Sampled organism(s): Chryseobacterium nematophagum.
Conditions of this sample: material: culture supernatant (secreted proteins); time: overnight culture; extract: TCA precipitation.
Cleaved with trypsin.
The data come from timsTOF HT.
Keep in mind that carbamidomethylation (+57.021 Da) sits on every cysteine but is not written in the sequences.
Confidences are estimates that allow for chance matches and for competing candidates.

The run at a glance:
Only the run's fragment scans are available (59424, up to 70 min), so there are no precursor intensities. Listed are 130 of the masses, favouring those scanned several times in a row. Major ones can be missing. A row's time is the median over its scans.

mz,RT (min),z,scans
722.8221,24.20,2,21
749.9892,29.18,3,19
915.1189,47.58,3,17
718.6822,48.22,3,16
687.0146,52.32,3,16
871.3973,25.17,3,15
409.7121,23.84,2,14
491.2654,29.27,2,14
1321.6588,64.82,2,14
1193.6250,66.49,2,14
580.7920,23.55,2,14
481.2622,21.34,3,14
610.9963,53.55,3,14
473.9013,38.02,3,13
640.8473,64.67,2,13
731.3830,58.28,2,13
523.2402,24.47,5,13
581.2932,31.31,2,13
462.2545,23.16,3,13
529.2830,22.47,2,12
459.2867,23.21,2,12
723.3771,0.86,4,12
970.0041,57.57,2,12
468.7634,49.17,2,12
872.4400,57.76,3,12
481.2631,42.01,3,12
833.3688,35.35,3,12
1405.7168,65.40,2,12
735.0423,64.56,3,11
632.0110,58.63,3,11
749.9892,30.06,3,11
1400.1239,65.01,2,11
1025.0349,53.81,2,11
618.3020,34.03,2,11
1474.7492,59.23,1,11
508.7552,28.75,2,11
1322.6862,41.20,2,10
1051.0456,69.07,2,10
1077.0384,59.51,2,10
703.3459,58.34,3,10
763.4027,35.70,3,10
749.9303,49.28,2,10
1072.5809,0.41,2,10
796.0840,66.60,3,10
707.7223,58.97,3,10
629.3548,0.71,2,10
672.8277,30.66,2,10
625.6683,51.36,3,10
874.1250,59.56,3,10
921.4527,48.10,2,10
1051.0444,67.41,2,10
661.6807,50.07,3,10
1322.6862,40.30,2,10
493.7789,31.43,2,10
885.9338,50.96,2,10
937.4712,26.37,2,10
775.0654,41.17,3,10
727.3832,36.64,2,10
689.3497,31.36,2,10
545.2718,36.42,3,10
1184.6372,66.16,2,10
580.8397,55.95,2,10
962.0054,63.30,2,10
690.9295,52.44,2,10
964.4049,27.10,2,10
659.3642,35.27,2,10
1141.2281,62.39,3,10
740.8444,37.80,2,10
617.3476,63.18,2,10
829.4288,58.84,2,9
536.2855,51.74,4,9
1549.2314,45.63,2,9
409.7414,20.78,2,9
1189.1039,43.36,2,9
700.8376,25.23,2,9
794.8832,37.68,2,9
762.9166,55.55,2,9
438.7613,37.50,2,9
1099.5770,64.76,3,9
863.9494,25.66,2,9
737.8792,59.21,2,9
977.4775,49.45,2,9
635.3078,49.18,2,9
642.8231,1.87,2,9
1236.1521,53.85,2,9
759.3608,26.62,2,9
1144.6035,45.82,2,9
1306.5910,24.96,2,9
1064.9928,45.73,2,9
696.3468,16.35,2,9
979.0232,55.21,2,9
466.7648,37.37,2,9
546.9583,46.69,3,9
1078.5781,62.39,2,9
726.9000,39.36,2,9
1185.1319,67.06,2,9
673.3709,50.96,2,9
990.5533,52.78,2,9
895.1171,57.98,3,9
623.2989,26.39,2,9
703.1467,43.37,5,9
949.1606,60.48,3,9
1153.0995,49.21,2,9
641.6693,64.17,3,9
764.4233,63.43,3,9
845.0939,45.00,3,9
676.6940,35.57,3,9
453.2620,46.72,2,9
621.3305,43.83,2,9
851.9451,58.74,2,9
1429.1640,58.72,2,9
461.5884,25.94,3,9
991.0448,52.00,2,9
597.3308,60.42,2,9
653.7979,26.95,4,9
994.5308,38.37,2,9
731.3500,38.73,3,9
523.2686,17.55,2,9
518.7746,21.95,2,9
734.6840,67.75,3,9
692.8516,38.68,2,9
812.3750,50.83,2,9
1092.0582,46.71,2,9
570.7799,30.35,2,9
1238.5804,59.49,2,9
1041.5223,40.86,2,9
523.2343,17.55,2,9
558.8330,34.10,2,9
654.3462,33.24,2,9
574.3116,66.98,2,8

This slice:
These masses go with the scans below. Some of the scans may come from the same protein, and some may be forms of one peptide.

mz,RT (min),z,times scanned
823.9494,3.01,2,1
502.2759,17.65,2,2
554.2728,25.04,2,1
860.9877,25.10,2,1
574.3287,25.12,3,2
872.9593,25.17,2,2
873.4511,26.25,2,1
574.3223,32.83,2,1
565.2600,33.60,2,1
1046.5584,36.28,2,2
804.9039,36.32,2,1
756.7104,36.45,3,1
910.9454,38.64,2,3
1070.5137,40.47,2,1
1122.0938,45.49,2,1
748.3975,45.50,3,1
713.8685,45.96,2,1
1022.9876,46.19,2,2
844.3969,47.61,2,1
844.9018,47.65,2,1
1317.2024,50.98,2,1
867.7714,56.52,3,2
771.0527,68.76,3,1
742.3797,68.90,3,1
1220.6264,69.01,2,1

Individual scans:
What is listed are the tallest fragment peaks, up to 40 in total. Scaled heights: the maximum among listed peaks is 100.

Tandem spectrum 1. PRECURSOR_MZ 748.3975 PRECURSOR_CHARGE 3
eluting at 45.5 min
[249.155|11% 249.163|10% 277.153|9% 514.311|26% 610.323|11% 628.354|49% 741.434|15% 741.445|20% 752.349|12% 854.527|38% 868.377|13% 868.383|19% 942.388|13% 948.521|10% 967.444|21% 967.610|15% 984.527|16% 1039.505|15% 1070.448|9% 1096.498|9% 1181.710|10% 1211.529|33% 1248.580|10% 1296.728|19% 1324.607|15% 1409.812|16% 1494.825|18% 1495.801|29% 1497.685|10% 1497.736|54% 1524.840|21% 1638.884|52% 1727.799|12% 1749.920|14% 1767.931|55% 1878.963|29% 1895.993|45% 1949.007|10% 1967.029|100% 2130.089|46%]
Peptide: IYAQENDLDDVILLNPNKR, firm, 99%
Explained peaks:
- 249.163: a2
- 277.153: b2
- 514.311: y4
- 628.354: y5
- 741.434: y6
- 854.527: y7
- 967.610: y8
- 1181.710: y10
- 1296.728: y11
- 1409.812: y12
- 1524.840: y13
- 1638.884: y14
- 1749.920: y15-H2O
- 1767.931: y15
- 1878.963: y16-NH3
- 1895.993: y16
- 1949.007: y17-H2O
- 1967.029: y17
- 2130.089: y18

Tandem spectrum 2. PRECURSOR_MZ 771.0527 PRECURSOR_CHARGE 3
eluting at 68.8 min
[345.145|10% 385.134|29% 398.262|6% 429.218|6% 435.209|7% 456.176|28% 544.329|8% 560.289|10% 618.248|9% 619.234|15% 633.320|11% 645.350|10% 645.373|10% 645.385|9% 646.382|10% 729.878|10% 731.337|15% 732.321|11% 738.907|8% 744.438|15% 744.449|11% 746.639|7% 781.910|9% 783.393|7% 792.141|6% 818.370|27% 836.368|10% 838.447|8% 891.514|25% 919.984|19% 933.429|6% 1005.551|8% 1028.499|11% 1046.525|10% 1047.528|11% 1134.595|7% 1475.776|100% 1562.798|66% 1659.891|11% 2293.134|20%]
Peptide: QSEGAYISPLMENFVTFLHK, firm, 99%
Explained peaks:
- 345.145: b3
- 385.134: b4-NH3
- 429.218: internal SPLM
- 456.176: b5-NH3
- 544.329: y4
- 618.248: b6-H2O
- 619.234: b6-NH3
- 633.320: y10²⁺
- 645.373: y5
- 729.878: y12-NH3²⁺
- 731.337: b7-H2O
- 732.321: b7-NH3
- 744.438: y6
- 781.910: y13²⁺
- 818.370: b8-H2O
- 836.368: b8
- 838.447: y14²⁺
- 891.514: y7
- 919.984: y15²⁺
- 933.429: b9
- 1005.551: y8
- 1028.499: b10-H2O
- 1046.525: b10
- 1047.528: b10 M+1
- 1134.595: y9
- 1475.776: y12
- 1562.798: y13

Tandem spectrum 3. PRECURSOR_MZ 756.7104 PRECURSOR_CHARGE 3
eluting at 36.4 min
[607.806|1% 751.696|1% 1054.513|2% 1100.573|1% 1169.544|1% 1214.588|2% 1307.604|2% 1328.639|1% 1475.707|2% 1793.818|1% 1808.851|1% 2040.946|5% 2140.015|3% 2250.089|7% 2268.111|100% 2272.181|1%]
Peptide: KVTMQNLFHDGGFSSSGVTQK, good, 90%
Explained peaks:
- 607.806: b10²⁺
- 1054.513: y11
- 1169.544: y12
- 1214.588: b10
- 1328.639: b12
- 1475.707: b13
- 1793.818: b17
- 1808.851: y17
- 2040.946: y19
- 2140.015: y20
- 2268.111: precursor

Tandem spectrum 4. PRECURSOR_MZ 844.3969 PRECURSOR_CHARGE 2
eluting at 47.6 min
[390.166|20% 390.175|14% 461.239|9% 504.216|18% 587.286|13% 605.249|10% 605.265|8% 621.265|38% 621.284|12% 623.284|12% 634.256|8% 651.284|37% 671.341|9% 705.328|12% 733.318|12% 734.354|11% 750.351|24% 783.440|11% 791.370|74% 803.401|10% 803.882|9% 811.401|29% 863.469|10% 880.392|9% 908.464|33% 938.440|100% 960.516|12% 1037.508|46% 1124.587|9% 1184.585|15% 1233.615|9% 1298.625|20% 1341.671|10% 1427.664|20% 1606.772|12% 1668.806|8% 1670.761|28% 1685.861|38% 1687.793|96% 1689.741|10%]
Peptide: M[Oxidation]LENFVFGICNAEK, firm, 99%
Explained peaks:
- 390.166: b3
- 461.239: y4
- 504.216: b4
- 587.286: b5-CH4SO
- 621.265: y5
- 623.284: a5
- 634.256: b5-NH3
- 651.284: b5
- 705.328: y12-H2O²⁺
- 733.318: b6-NH3
- 734.354: y6
- 750.351: b6
- 791.370: y7
- 880.392: b7-NH3
- 938.440: y8
- 1037.508: y9
- 1184.585: y10
- 1298.625: y11
- 1427.664: y12
- 1687.793: precursor

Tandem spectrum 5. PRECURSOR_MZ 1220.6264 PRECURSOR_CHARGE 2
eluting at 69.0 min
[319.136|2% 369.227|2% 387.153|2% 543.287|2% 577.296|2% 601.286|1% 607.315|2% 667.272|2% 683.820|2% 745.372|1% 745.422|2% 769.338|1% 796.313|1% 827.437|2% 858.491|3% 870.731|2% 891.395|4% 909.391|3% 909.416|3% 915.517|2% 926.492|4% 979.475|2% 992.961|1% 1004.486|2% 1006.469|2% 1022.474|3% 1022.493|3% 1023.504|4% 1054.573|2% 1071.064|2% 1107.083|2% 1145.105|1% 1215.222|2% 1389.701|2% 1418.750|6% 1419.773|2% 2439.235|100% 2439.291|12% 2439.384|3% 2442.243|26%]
Peptide: EMGVYSEILPFNTTIQDILEK, good, 90%
Explained peaks:
- 667.272: b6
- 745.422: y6
- 796.313: b7
- 858.491: y7
- 891.395: b8-H2O
- 909.391: b8
- 1004.486: b9-H2O
- 1022.493: b9
- 1023.504: b9 M+1
- 1418.750: y12

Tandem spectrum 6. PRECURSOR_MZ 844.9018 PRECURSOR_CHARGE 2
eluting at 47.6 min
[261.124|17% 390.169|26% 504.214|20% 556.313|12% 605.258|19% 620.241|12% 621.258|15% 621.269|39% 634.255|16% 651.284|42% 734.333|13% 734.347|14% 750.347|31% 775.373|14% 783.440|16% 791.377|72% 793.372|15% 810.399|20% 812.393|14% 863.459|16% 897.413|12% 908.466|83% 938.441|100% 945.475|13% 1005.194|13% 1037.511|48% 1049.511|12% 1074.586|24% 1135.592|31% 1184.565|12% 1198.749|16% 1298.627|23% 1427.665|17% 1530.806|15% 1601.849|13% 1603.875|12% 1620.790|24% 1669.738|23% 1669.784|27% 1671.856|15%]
Peptide: M[Oxidation]LENFVFGICNAEK picked at isotope +1, firm, 99%
Explained peaks:
- 261.124: b2
- 390.169: b3
- 504.214: b4
- 621.269: y5
- 634.255: b5-NH3
- 651.284: b5
- 734.347: y6
- 750.347: b6
- 791.377: y7
- 812.393: precursor-CH4SO²⁺
- 897.413: b7
- 938.441: y8
- 1037.511: y9
- 1049.511: b9-H2O
- 1184.565: y10
- 1298.627: y11
- 1427.665: y12

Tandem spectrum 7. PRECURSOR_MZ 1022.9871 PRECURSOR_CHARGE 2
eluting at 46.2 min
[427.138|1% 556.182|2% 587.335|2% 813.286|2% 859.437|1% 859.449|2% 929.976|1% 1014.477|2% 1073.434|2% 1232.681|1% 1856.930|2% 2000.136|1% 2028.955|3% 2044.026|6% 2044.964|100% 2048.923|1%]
Peptide: CHEEGAEFILSNAPIAMR, good, 90%
Explained peaks:
- 427.138: b3
- 556.182: b4
- 587.335: y5
- 813.286: b7
- 859.449: y8
- 1014.477: precursor-NH3²⁺
- 1073.434: b9
- 1232.681: y11
- 2044.964: precursor

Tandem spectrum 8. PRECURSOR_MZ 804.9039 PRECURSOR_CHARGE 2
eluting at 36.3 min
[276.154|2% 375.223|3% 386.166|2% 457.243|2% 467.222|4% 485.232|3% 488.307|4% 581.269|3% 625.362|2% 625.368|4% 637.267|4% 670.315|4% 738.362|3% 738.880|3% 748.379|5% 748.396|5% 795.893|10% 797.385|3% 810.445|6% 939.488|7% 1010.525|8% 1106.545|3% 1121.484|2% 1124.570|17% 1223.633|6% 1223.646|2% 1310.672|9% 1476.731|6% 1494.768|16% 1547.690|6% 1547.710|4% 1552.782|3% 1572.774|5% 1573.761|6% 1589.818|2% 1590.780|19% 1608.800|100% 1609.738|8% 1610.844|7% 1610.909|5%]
Peptide: GGPSSVNAENAHLVEK, firm, 99%
Explained peaks:
- 276.154: y2
- 375.223: y3
- 386.166: b5
- 457.243: a6
- 467.222: b6-H2O
- 485.232: b6
- 488.307: y4
- 581.269: b7-H2O
- 625.368: y5
- 670.315: b8
- 738.880: y14-H2O²⁺
- 795.893: precursor-H2O²⁺
- 810.445: y7
- 939.488: y8
- 1010.525: y9
- 1121.484: b12
- 1124.570: y10
- 1223.633: y11
- 1310.672: y12
- 1476.731: y14-H2O
- 1608.800: precursor

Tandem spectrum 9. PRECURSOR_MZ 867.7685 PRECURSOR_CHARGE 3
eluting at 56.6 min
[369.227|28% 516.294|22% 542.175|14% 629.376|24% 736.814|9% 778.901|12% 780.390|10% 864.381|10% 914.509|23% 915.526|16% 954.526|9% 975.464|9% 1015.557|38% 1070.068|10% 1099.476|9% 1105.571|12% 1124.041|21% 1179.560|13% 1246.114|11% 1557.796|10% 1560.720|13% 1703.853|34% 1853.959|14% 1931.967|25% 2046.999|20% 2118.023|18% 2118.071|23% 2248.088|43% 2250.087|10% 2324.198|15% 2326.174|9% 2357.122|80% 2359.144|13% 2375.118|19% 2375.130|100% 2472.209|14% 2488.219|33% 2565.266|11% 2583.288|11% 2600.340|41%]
Peptide: ILQEADDIFIEELYKNDLYEK, good, 90%
Explained peaks:
- 778.901: y12²⁺
- 1124.041: y18²⁺
- 1179.560: y19-NH3²⁺
- 1703.853: y13
- 1931.967: y15
- 2046.999: y16
- 2118.023: y17
- 2326.174: b19
- 2357.122: y19-H2O
- 2375.130: y19
- 2488.219: y20

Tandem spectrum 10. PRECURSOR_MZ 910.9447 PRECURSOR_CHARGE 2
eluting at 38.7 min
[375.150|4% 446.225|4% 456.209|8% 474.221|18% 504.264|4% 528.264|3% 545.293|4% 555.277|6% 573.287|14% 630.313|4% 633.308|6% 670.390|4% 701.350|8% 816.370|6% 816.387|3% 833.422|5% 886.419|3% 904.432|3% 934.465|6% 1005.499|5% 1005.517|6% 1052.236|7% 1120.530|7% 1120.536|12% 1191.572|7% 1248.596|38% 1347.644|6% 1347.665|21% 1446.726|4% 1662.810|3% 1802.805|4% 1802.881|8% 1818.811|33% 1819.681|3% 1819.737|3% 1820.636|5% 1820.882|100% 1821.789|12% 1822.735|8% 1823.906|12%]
Peptide: TGSEVVGADATSIEDLEK, firm, 99%
Explained peaks:
- 375.150: b4
- 446.225: a5
- 456.209: b5-H2O
- 474.221: b5
- 504.264: y4
- 545.293: a6
- 555.277: b6-H2O
- 573.287: b6
- 630.313: b7
- 633.308: y5
- 701.350: b8
- 816.370: b9
- 816.387: y7-NH3
- 833.422: y7
- 934.465: y8
- 1005.517: y9
- 1120.536: y10
- 1191.572: y11
- 1248.596: y12
- 1347.665: y13
- 1446.726: y14
- 1662.810: y16
- 1820.882: precursor

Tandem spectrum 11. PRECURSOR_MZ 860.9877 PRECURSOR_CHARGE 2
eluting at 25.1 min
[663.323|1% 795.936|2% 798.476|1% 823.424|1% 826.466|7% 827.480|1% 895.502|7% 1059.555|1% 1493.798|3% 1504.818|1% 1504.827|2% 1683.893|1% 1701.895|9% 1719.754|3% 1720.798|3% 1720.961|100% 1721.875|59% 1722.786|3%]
Peptide: KVGEELGIPHHLVHR, tentative, 60% / anything else, tentative, 40%
Explained peaks:
- 798.476: a8
- 826.466: b8
- 895.502: y7
- 1493.798: y13
- 1720.961: precursor

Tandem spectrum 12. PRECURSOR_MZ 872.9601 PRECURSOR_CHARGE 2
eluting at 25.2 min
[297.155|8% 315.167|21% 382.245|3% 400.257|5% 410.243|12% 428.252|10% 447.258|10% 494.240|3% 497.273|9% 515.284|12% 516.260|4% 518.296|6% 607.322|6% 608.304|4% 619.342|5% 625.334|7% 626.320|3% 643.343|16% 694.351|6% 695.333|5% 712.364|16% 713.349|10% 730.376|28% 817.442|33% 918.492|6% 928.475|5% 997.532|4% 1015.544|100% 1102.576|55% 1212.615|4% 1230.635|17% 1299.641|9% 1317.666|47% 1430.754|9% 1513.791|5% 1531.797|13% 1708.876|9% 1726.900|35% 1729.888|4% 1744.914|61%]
Peptide: VNTISQSPTPTTAGSGVK, firm, 99%
Explained peaks:
- 297.155: b3-H2O
- 315.167: b3
- 400.257: a4
- 410.243: b4-H2O
- 428.252: b4
- 447.258: y5
- 497.273: b5-H2O
- 515.284: b5
- 518.296: y6
- 619.342: y7
- 625.334: b6-H2O
- 626.320: b6-NH3
- 643.343: b6
- 712.364: b7-H2O
- 713.349: b7-NH3
- 730.376: b7
- 817.442: y9
- 918.492: y10
- 928.475: b9
- 997.532: y11-H2O
- 1015.544: y11
- 1102.576: y12
- 1212.615: y13-H2O
- 1230.635: y13
- 1317.666: y14
- 1430.754: y15
- 1513.791: y16-H2O
- 1531.797: y16
- 1744.914: precursor

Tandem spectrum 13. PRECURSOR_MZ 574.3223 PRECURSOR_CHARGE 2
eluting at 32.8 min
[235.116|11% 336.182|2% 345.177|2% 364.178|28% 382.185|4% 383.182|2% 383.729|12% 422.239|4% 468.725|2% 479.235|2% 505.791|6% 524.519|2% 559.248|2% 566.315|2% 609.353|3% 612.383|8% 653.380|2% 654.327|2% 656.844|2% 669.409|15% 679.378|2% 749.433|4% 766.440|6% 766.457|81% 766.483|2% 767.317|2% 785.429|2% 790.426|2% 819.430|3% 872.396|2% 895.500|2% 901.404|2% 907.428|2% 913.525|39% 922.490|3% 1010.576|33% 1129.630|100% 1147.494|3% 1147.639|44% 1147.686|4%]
Peptide: HPFPGPGLGIR, firm, 99%
Explained peaks:
- 235.116: b2
- 364.178: b3-H2O
- 382.185: b3
- 383.729: y8²⁺
- 422.239: internal PGPGL
- 479.235: b4
- 505.791: y10²⁺
- 612.383: y6
- 669.409: y7
- 749.433: y8-NH3
- 766.457: y8
- 913.525: y9
- 1010.576: y10
- 1147.639: precursor

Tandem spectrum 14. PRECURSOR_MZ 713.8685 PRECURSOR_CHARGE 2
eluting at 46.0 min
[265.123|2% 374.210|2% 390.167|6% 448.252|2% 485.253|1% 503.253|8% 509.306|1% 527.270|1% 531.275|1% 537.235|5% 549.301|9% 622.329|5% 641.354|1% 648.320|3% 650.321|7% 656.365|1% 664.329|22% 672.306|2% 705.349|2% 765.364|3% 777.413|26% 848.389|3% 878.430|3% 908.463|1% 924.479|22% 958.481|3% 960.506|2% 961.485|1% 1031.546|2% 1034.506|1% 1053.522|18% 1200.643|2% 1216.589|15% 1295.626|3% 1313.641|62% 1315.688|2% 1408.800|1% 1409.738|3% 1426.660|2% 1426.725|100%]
Peptide: LPYEFLDTVSSR, firm, 99%
Explained peaks:
- 374.210: b3
- 390.167: internal PYE
- 448.252: y4
- 503.253: b4
- 527.270: y9²⁺
- 537.235: internal PYEF
- 549.301: y5
- 622.329: a5
- 648.320: y11-H2O²⁺
- 650.321: b5
- 664.329: y6
- 705.349: precursor-NH3²⁺
- 777.413: y7
- 878.430: b7
- 924.479: y8
- 1053.522: y9
- 1216.589: y10
- 1295.626: y11-H2O
- 1313.641: y11
- 1426.725: precursor

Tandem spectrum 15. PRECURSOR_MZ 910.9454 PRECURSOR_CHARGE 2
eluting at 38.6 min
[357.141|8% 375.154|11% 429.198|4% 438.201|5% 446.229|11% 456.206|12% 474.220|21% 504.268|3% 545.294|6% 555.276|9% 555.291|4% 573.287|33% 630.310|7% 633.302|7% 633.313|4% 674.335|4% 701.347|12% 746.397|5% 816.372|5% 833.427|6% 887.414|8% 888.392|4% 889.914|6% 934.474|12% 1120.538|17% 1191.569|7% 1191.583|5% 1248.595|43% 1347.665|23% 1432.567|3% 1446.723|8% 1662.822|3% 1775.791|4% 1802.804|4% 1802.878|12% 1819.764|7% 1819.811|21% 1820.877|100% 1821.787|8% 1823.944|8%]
Same precursor as scan 10 and at about the same time. The peaks in common include that scan's y7, y8, y10, y11, y12, y13, y14 and y16.
Peptide: TGSEVVGADATSIEDLEK, firm, 99%
Explained peaks:
- 357.141: b4-H2O
- 375.154: b4
- 456.206: b5-H2O
- 474.220: b5
- 504.268: y4
- 545.294: a6
- 555.276: b6-H2O
- 573.287: b6
- 630.310: b7
- 633.313: y5
- 674.335: y13²⁺
- 701.347: b8
- 746.397: y6
- 816.372: b9
- 833.427: y7
- 887.414: b10
- 934.474: y8
- 1120.538: y10
- 1191.569: y11
- 1248.595: y12
- 1347.665: y13
- 1446.723: y14
- 1662.822: y16
- 1820.877: precursor

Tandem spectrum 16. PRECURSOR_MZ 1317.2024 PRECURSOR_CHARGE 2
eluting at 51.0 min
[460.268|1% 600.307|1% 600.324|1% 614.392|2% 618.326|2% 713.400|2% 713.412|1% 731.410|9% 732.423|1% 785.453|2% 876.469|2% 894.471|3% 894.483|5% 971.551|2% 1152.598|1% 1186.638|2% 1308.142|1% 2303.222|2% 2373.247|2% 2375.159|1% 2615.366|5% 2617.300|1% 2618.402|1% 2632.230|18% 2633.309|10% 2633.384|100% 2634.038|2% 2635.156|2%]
Peptide: FLAQGTIYPDVIESQSVNGPSAVIK, good, 90%
Explained peaks:
- 600.307: b6-H2O
- 614.392: y6
- 618.326: b6
- 713.400: b7-H2O
- 731.410: b7
- 785.453: y8
- 876.469: b8-H2O
- 894.471: b8
- 971.551: y10
- 1186.638: y12
- 2373.247: y23
- 2633.384: precursor

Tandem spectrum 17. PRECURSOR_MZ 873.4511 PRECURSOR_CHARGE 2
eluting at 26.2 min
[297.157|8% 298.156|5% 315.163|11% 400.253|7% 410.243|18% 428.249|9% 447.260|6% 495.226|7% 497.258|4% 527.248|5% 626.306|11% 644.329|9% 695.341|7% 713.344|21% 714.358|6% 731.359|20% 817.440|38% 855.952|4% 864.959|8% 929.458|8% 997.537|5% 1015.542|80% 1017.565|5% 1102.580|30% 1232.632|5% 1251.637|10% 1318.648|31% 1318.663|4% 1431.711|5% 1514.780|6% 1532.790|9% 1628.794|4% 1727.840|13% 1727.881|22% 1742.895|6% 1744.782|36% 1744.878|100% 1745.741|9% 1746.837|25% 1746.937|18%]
Against scan 12, this peptide measures about 0.98 Da heavier. Recurring here: that scan's b3, b4, y5, y9, y11 and y12. Moved by the same mass: that scan's b6 to 644.329, b7 to 731.359, b9 to 929.458, y14 to 1318.648, y15 to 1431.711.
Peptide: VNTISQ[Deamidated]SPTPTTAGSGVK, good, 85% / anything else, speculative, 15%
Explained peaks:
- 297.157: b3-H2O
- 315.163: b3
- 400.253: a4
- 410.243: b4-H2O
- 428.249: b4
- 447.260: y5
- 626.306: b6-H2O
- 644.329: b6
- 713.344: b7-H2O
- 731.359: b7
- 817.440: y9
- 929.458: b9
- 997.537: y11-H2O
- 1015.542: y11
- 1102.580: y12
- 1318.648: y14
- 1431.711: y15
- 1514.780: y16-H2O
- 1532.790: y16
- 1628.794: y17-H2O

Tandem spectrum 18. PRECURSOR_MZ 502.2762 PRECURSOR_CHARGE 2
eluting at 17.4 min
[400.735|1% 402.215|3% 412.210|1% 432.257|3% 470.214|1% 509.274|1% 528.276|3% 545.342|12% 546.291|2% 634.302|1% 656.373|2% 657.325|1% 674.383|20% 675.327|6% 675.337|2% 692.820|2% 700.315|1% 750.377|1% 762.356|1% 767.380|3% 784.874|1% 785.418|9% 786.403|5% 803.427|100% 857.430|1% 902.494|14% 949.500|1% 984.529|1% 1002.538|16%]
Peptide: TVEEIREK, firm, 99%
Explained peaks:
- 402.215: y6²⁺
- 432.257: y3
- 528.276: internal EEIR
- 545.342: y4
- 656.373: y5-H2O
- 674.383: y5
- 785.418: y6-H2O
- 786.403: y6-NH3
- 803.427: y6
- 857.430: b7
- 902.494: y7

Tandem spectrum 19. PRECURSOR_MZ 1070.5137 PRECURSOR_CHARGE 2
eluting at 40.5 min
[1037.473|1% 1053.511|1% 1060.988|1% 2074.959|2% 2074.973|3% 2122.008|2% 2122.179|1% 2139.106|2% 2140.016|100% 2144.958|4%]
Peptide: VTMQNLFHDGGFSSSGVTQK, tentative, 60% / anything else, tentative, 40%
Explained peaks:
- 1037.473: y11-NH3
- 2140.016: precursor

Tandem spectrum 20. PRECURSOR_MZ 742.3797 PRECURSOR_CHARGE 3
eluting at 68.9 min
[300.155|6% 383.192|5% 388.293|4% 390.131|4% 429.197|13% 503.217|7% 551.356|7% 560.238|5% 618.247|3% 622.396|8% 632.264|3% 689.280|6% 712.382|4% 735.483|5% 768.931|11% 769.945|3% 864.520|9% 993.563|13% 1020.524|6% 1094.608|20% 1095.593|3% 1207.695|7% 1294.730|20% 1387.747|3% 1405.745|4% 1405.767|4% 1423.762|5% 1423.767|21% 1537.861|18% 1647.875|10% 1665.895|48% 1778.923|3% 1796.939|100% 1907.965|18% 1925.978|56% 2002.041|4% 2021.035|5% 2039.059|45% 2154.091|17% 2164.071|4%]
Peptide: unidentified
Seems to contain ions of: ADLEMQIESLTEELAYLKK, 3+, precursor 742.06. Ions: b3 300.155, y3 388.293, b4 429.197, y4 551.356, b5 560.238, y5 622.396, y7 864.520, y8 993.563, y9 1094.608, y10 1207.695, y11 1294.730, y12 1423.767

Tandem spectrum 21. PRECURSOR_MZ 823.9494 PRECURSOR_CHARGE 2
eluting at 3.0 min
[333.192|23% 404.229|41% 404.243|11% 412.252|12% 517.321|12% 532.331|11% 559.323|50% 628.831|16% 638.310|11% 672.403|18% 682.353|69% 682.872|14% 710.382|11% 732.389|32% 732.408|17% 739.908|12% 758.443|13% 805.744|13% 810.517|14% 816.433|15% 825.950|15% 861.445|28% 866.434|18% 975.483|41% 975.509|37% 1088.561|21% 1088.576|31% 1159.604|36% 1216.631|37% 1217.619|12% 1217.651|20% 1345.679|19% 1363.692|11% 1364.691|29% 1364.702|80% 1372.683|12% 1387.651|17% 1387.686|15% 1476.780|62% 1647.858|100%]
Peptide: GIIFGALNEQSIAWK, firm, 99%
Explained peaks:
- 333.192: y2
- 404.229: y3
- 517.321: y4
- 559.323: b6
- 672.403: b7
- 682.353: y12²⁺
- 732.408: y6
- 861.445: y7
- 975.483: y8
- 1088.576: y9
- 1159.604: y10
- 1216.631: y11
- 1345.679: y12-H2O
- 1363.692: y12
- 1476.780: y13

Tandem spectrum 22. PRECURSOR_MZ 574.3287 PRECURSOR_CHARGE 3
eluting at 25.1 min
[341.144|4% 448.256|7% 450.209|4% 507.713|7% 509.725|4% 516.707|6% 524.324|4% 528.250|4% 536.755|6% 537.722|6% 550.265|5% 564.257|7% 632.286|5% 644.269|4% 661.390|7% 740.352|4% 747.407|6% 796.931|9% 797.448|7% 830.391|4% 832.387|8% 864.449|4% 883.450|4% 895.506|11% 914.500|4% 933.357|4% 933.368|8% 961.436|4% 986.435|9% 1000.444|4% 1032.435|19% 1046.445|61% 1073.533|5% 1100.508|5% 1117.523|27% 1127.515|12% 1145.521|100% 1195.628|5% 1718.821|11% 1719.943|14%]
Peptide: KVGEELGIPHHLVHR, good, 90%
Explained peaks:
- 448.256: y7²⁺
- 524.324: y4
- 661.390: y5
- 747.407: y13²⁺
- 796.931: y14²⁺
- 895.506: y7

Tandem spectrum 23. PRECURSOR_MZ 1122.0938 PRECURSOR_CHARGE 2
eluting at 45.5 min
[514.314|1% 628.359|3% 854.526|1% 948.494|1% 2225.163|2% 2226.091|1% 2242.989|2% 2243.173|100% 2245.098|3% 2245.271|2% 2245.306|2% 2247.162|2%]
The same neutral mass as scan 1, in a different charge state and at about the same time. The peaks in common include scan 1's y4, y5 and y7.
Peptide: IYAQENDLDDVILLNPNKR, tentative, 60% / anything else, tentative, 40%
Explained peaks:
- 514.314: y4
- 628.359: y5
- 854.526: y7
- 948.494: y16²⁺
- 2243.173: precursor

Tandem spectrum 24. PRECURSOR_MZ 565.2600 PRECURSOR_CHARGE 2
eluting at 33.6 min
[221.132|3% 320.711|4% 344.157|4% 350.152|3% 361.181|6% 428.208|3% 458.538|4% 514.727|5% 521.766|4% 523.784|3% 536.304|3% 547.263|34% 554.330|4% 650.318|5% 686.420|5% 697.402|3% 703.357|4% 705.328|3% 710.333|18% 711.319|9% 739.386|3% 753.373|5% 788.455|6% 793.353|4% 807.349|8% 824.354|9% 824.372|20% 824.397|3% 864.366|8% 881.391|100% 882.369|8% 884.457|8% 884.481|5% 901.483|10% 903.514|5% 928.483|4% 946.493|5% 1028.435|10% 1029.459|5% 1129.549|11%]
Peptide: TFGNYWGER, firm, 99%
Explained peaks:
- 221.132: a2
- 344.157: y3-NH3
- 350.152: internal YW
- 361.181: y3
- 514.727: y8²⁺
- 547.263: y4
- 710.333: y5
- 807.349: y6-NH3
- 824.372: y6
- 864.366: y7-NH3
- 881.391: y7

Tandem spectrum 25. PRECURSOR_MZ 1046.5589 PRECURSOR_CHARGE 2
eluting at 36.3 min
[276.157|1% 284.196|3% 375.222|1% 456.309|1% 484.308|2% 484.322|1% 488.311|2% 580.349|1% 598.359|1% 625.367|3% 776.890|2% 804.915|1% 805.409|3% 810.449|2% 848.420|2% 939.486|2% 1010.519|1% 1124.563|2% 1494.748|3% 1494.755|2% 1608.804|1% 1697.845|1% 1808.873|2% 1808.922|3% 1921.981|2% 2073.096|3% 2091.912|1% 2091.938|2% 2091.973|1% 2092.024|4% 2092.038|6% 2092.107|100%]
Against scan 8, the neutral mass is about 483.31 Da heavier. Shared peaks include scan 8's y2, y3, y4, y5, y7, y8, y9 and y10.
Peptide: GIILSGGPSSVNAENAHLVEK, firm, 99%
Explained peaks:
- 276.157: y2
- 284.196: b3
- 375.222: y3
- 484.308: b5
- 488.311: y4
- 580.349: b7-H2O
- 598.359: b7
- 625.367: y5
- 804.915: y16²⁺
- 810.449: y7
- 848.420: y17²⁺
- 939.486: y8
- 1010.519: y9
- 1124.563: y10
- 1494.755: y14
- 1608.804: y16
- 1808.922: y18
- 1921.981: y19
- 2092.107: precursor

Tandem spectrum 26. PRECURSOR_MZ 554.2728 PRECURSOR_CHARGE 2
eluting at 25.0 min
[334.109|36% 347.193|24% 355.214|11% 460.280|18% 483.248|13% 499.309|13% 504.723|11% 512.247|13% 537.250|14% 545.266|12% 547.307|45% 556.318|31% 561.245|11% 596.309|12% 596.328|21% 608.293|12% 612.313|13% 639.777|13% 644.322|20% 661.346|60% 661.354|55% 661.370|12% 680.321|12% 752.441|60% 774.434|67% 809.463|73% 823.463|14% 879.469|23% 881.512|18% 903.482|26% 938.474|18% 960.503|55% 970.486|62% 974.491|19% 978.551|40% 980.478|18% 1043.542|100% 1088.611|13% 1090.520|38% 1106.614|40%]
Peptide: M[Oxidation]GELNSLAEK, firm, 99%
Explained peaks:
- 334.109: b3
- 347.193: y3
- 460.280: y4
- 545.266: precursor-H2O²⁺
- 547.307: y5
- 644.322: y6-NH3
- 661.354: y6
- 774.434: y7
- 903.482: y8
- 960.503: y9

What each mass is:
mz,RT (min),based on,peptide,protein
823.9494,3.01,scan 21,GIIFGALNEQSIAWK,Enoyl-[acyl-carrier-protein] reductase [NADH] (A0A3M7LEK4)
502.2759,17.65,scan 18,TVEEIREK,guaA
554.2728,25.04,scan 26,M[Oxidation]GELNSLAEK,Enoyl-[acyl-carrier-protein] reductase [NADH] (A0A3M7LEK4)
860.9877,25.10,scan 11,KVGEELGIPHHLVHR (uncertain),"guaA, if the peptide is right"
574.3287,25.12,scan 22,KVGEELGIPHHLVHR,guaA
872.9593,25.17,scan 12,VNTISQSPTPTTAGSGVK,Enoyl-[acyl-carrier-protein] reductase [NADH] (A0A3M7LEK4)
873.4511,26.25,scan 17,VNTISQ[Deamidated]SPTPTTAGSGVK,Enoyl-[acyl-carrier-protein] reductase [NADH] (A0A3M7LEK4)
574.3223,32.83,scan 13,HPFPGPGLGIR,guaA
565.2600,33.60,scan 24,TFGNYWGER,Enoyl-[acyl-carrier-protein] reductase [NADH] (A0A3M7LEK4)
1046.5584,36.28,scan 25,GIILSGGPSSVNAENAHLVEK,guaA
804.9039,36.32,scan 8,GGPSSVNAENAHLVEK,guaA
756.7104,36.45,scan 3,KVTMQNLFHDGGFSSSGVTQK,Enoyl-[acyl-carrier-protein] reductase [NADH] (A0A3M7LEK4)
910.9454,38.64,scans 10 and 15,TGSEVVGADATSIEDLEK,Enoyl-[acyl-carrier-protein] reductase [NADH] (A0A3M7LEK4)
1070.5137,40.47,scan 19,VTMQNLFHDGGFSSSGVTQK (uncertain),"Enoyl-[acyl-carrier-protein] reductase [NADH] (A0A3M7LEK4), if the peptide is right"
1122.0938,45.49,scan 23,IYAQENDLDDVILLNPNKR (uncertain),"Aminodeoxychorismate lyase (A0A3M7L931), if the peptide is right"
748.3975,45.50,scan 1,IYAQENDLDDVILLNPNKR,Aminodeoxychorismate lyase (A0A3M7L931)
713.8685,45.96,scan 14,LPYEFLDTVSSR,guaA
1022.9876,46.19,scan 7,CHEEGAEFILSNAPIAMR,Enoyl-[acyl-carrier-protein] reductase [NADH] (A0A3M7LEK4)
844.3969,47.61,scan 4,M[Oxidation]LENFVFGICNAEK,guaA
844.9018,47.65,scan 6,M[Oxidation]LENFVFGICNAEK picked at isotope +1,guaA
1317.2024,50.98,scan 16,FLAQGTIYPDVIESQSVNGPSAVIK,guaA
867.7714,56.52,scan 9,ILQEADDIFIEELYKNDLYEK,guaA
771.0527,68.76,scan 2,QSEGAYISPLMENFVTFLHK,Aminodeoxychorismate lyase (A0A3M7L931)
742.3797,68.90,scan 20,no label,-
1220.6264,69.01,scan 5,EMGVYSEILPFNTTIQDILEK,guaA

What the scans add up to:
- Scans 1 and 2: 2 peptides of Aminodeoxychorismate lyase (D1632_06275, A0A3M7L931). These scans cover residues 151-169 and 191-210 of its 268 residues. Scan 23 may belong here too.
- Scans 3, 7, 10, 12, 15, 17, 21, 24 and 26: 7 peptides of Enoyl-[acyl-carrier-protein] reductase [NADH] (D1631_10210, A0A3M7LEK4). These scans cover residues 11-25, 30-75, 175-183, 187-204 and 241-261 of its 269 residues. Scan 19 may belong here too.
- Scans 4, 5, 6, 8, 9, 13, 14, 16, 18, 22 and 25: 10 peptides of GMP synthase [glutamine-hydrolyzing] (guaA, A0A3M7LCH9). These scans cover residues 24-44, 48-68, 178-191, 202-209, 316-340, 370-395, 407-427 and 472-483 of its 509 residues. Scan 11 may belong here too.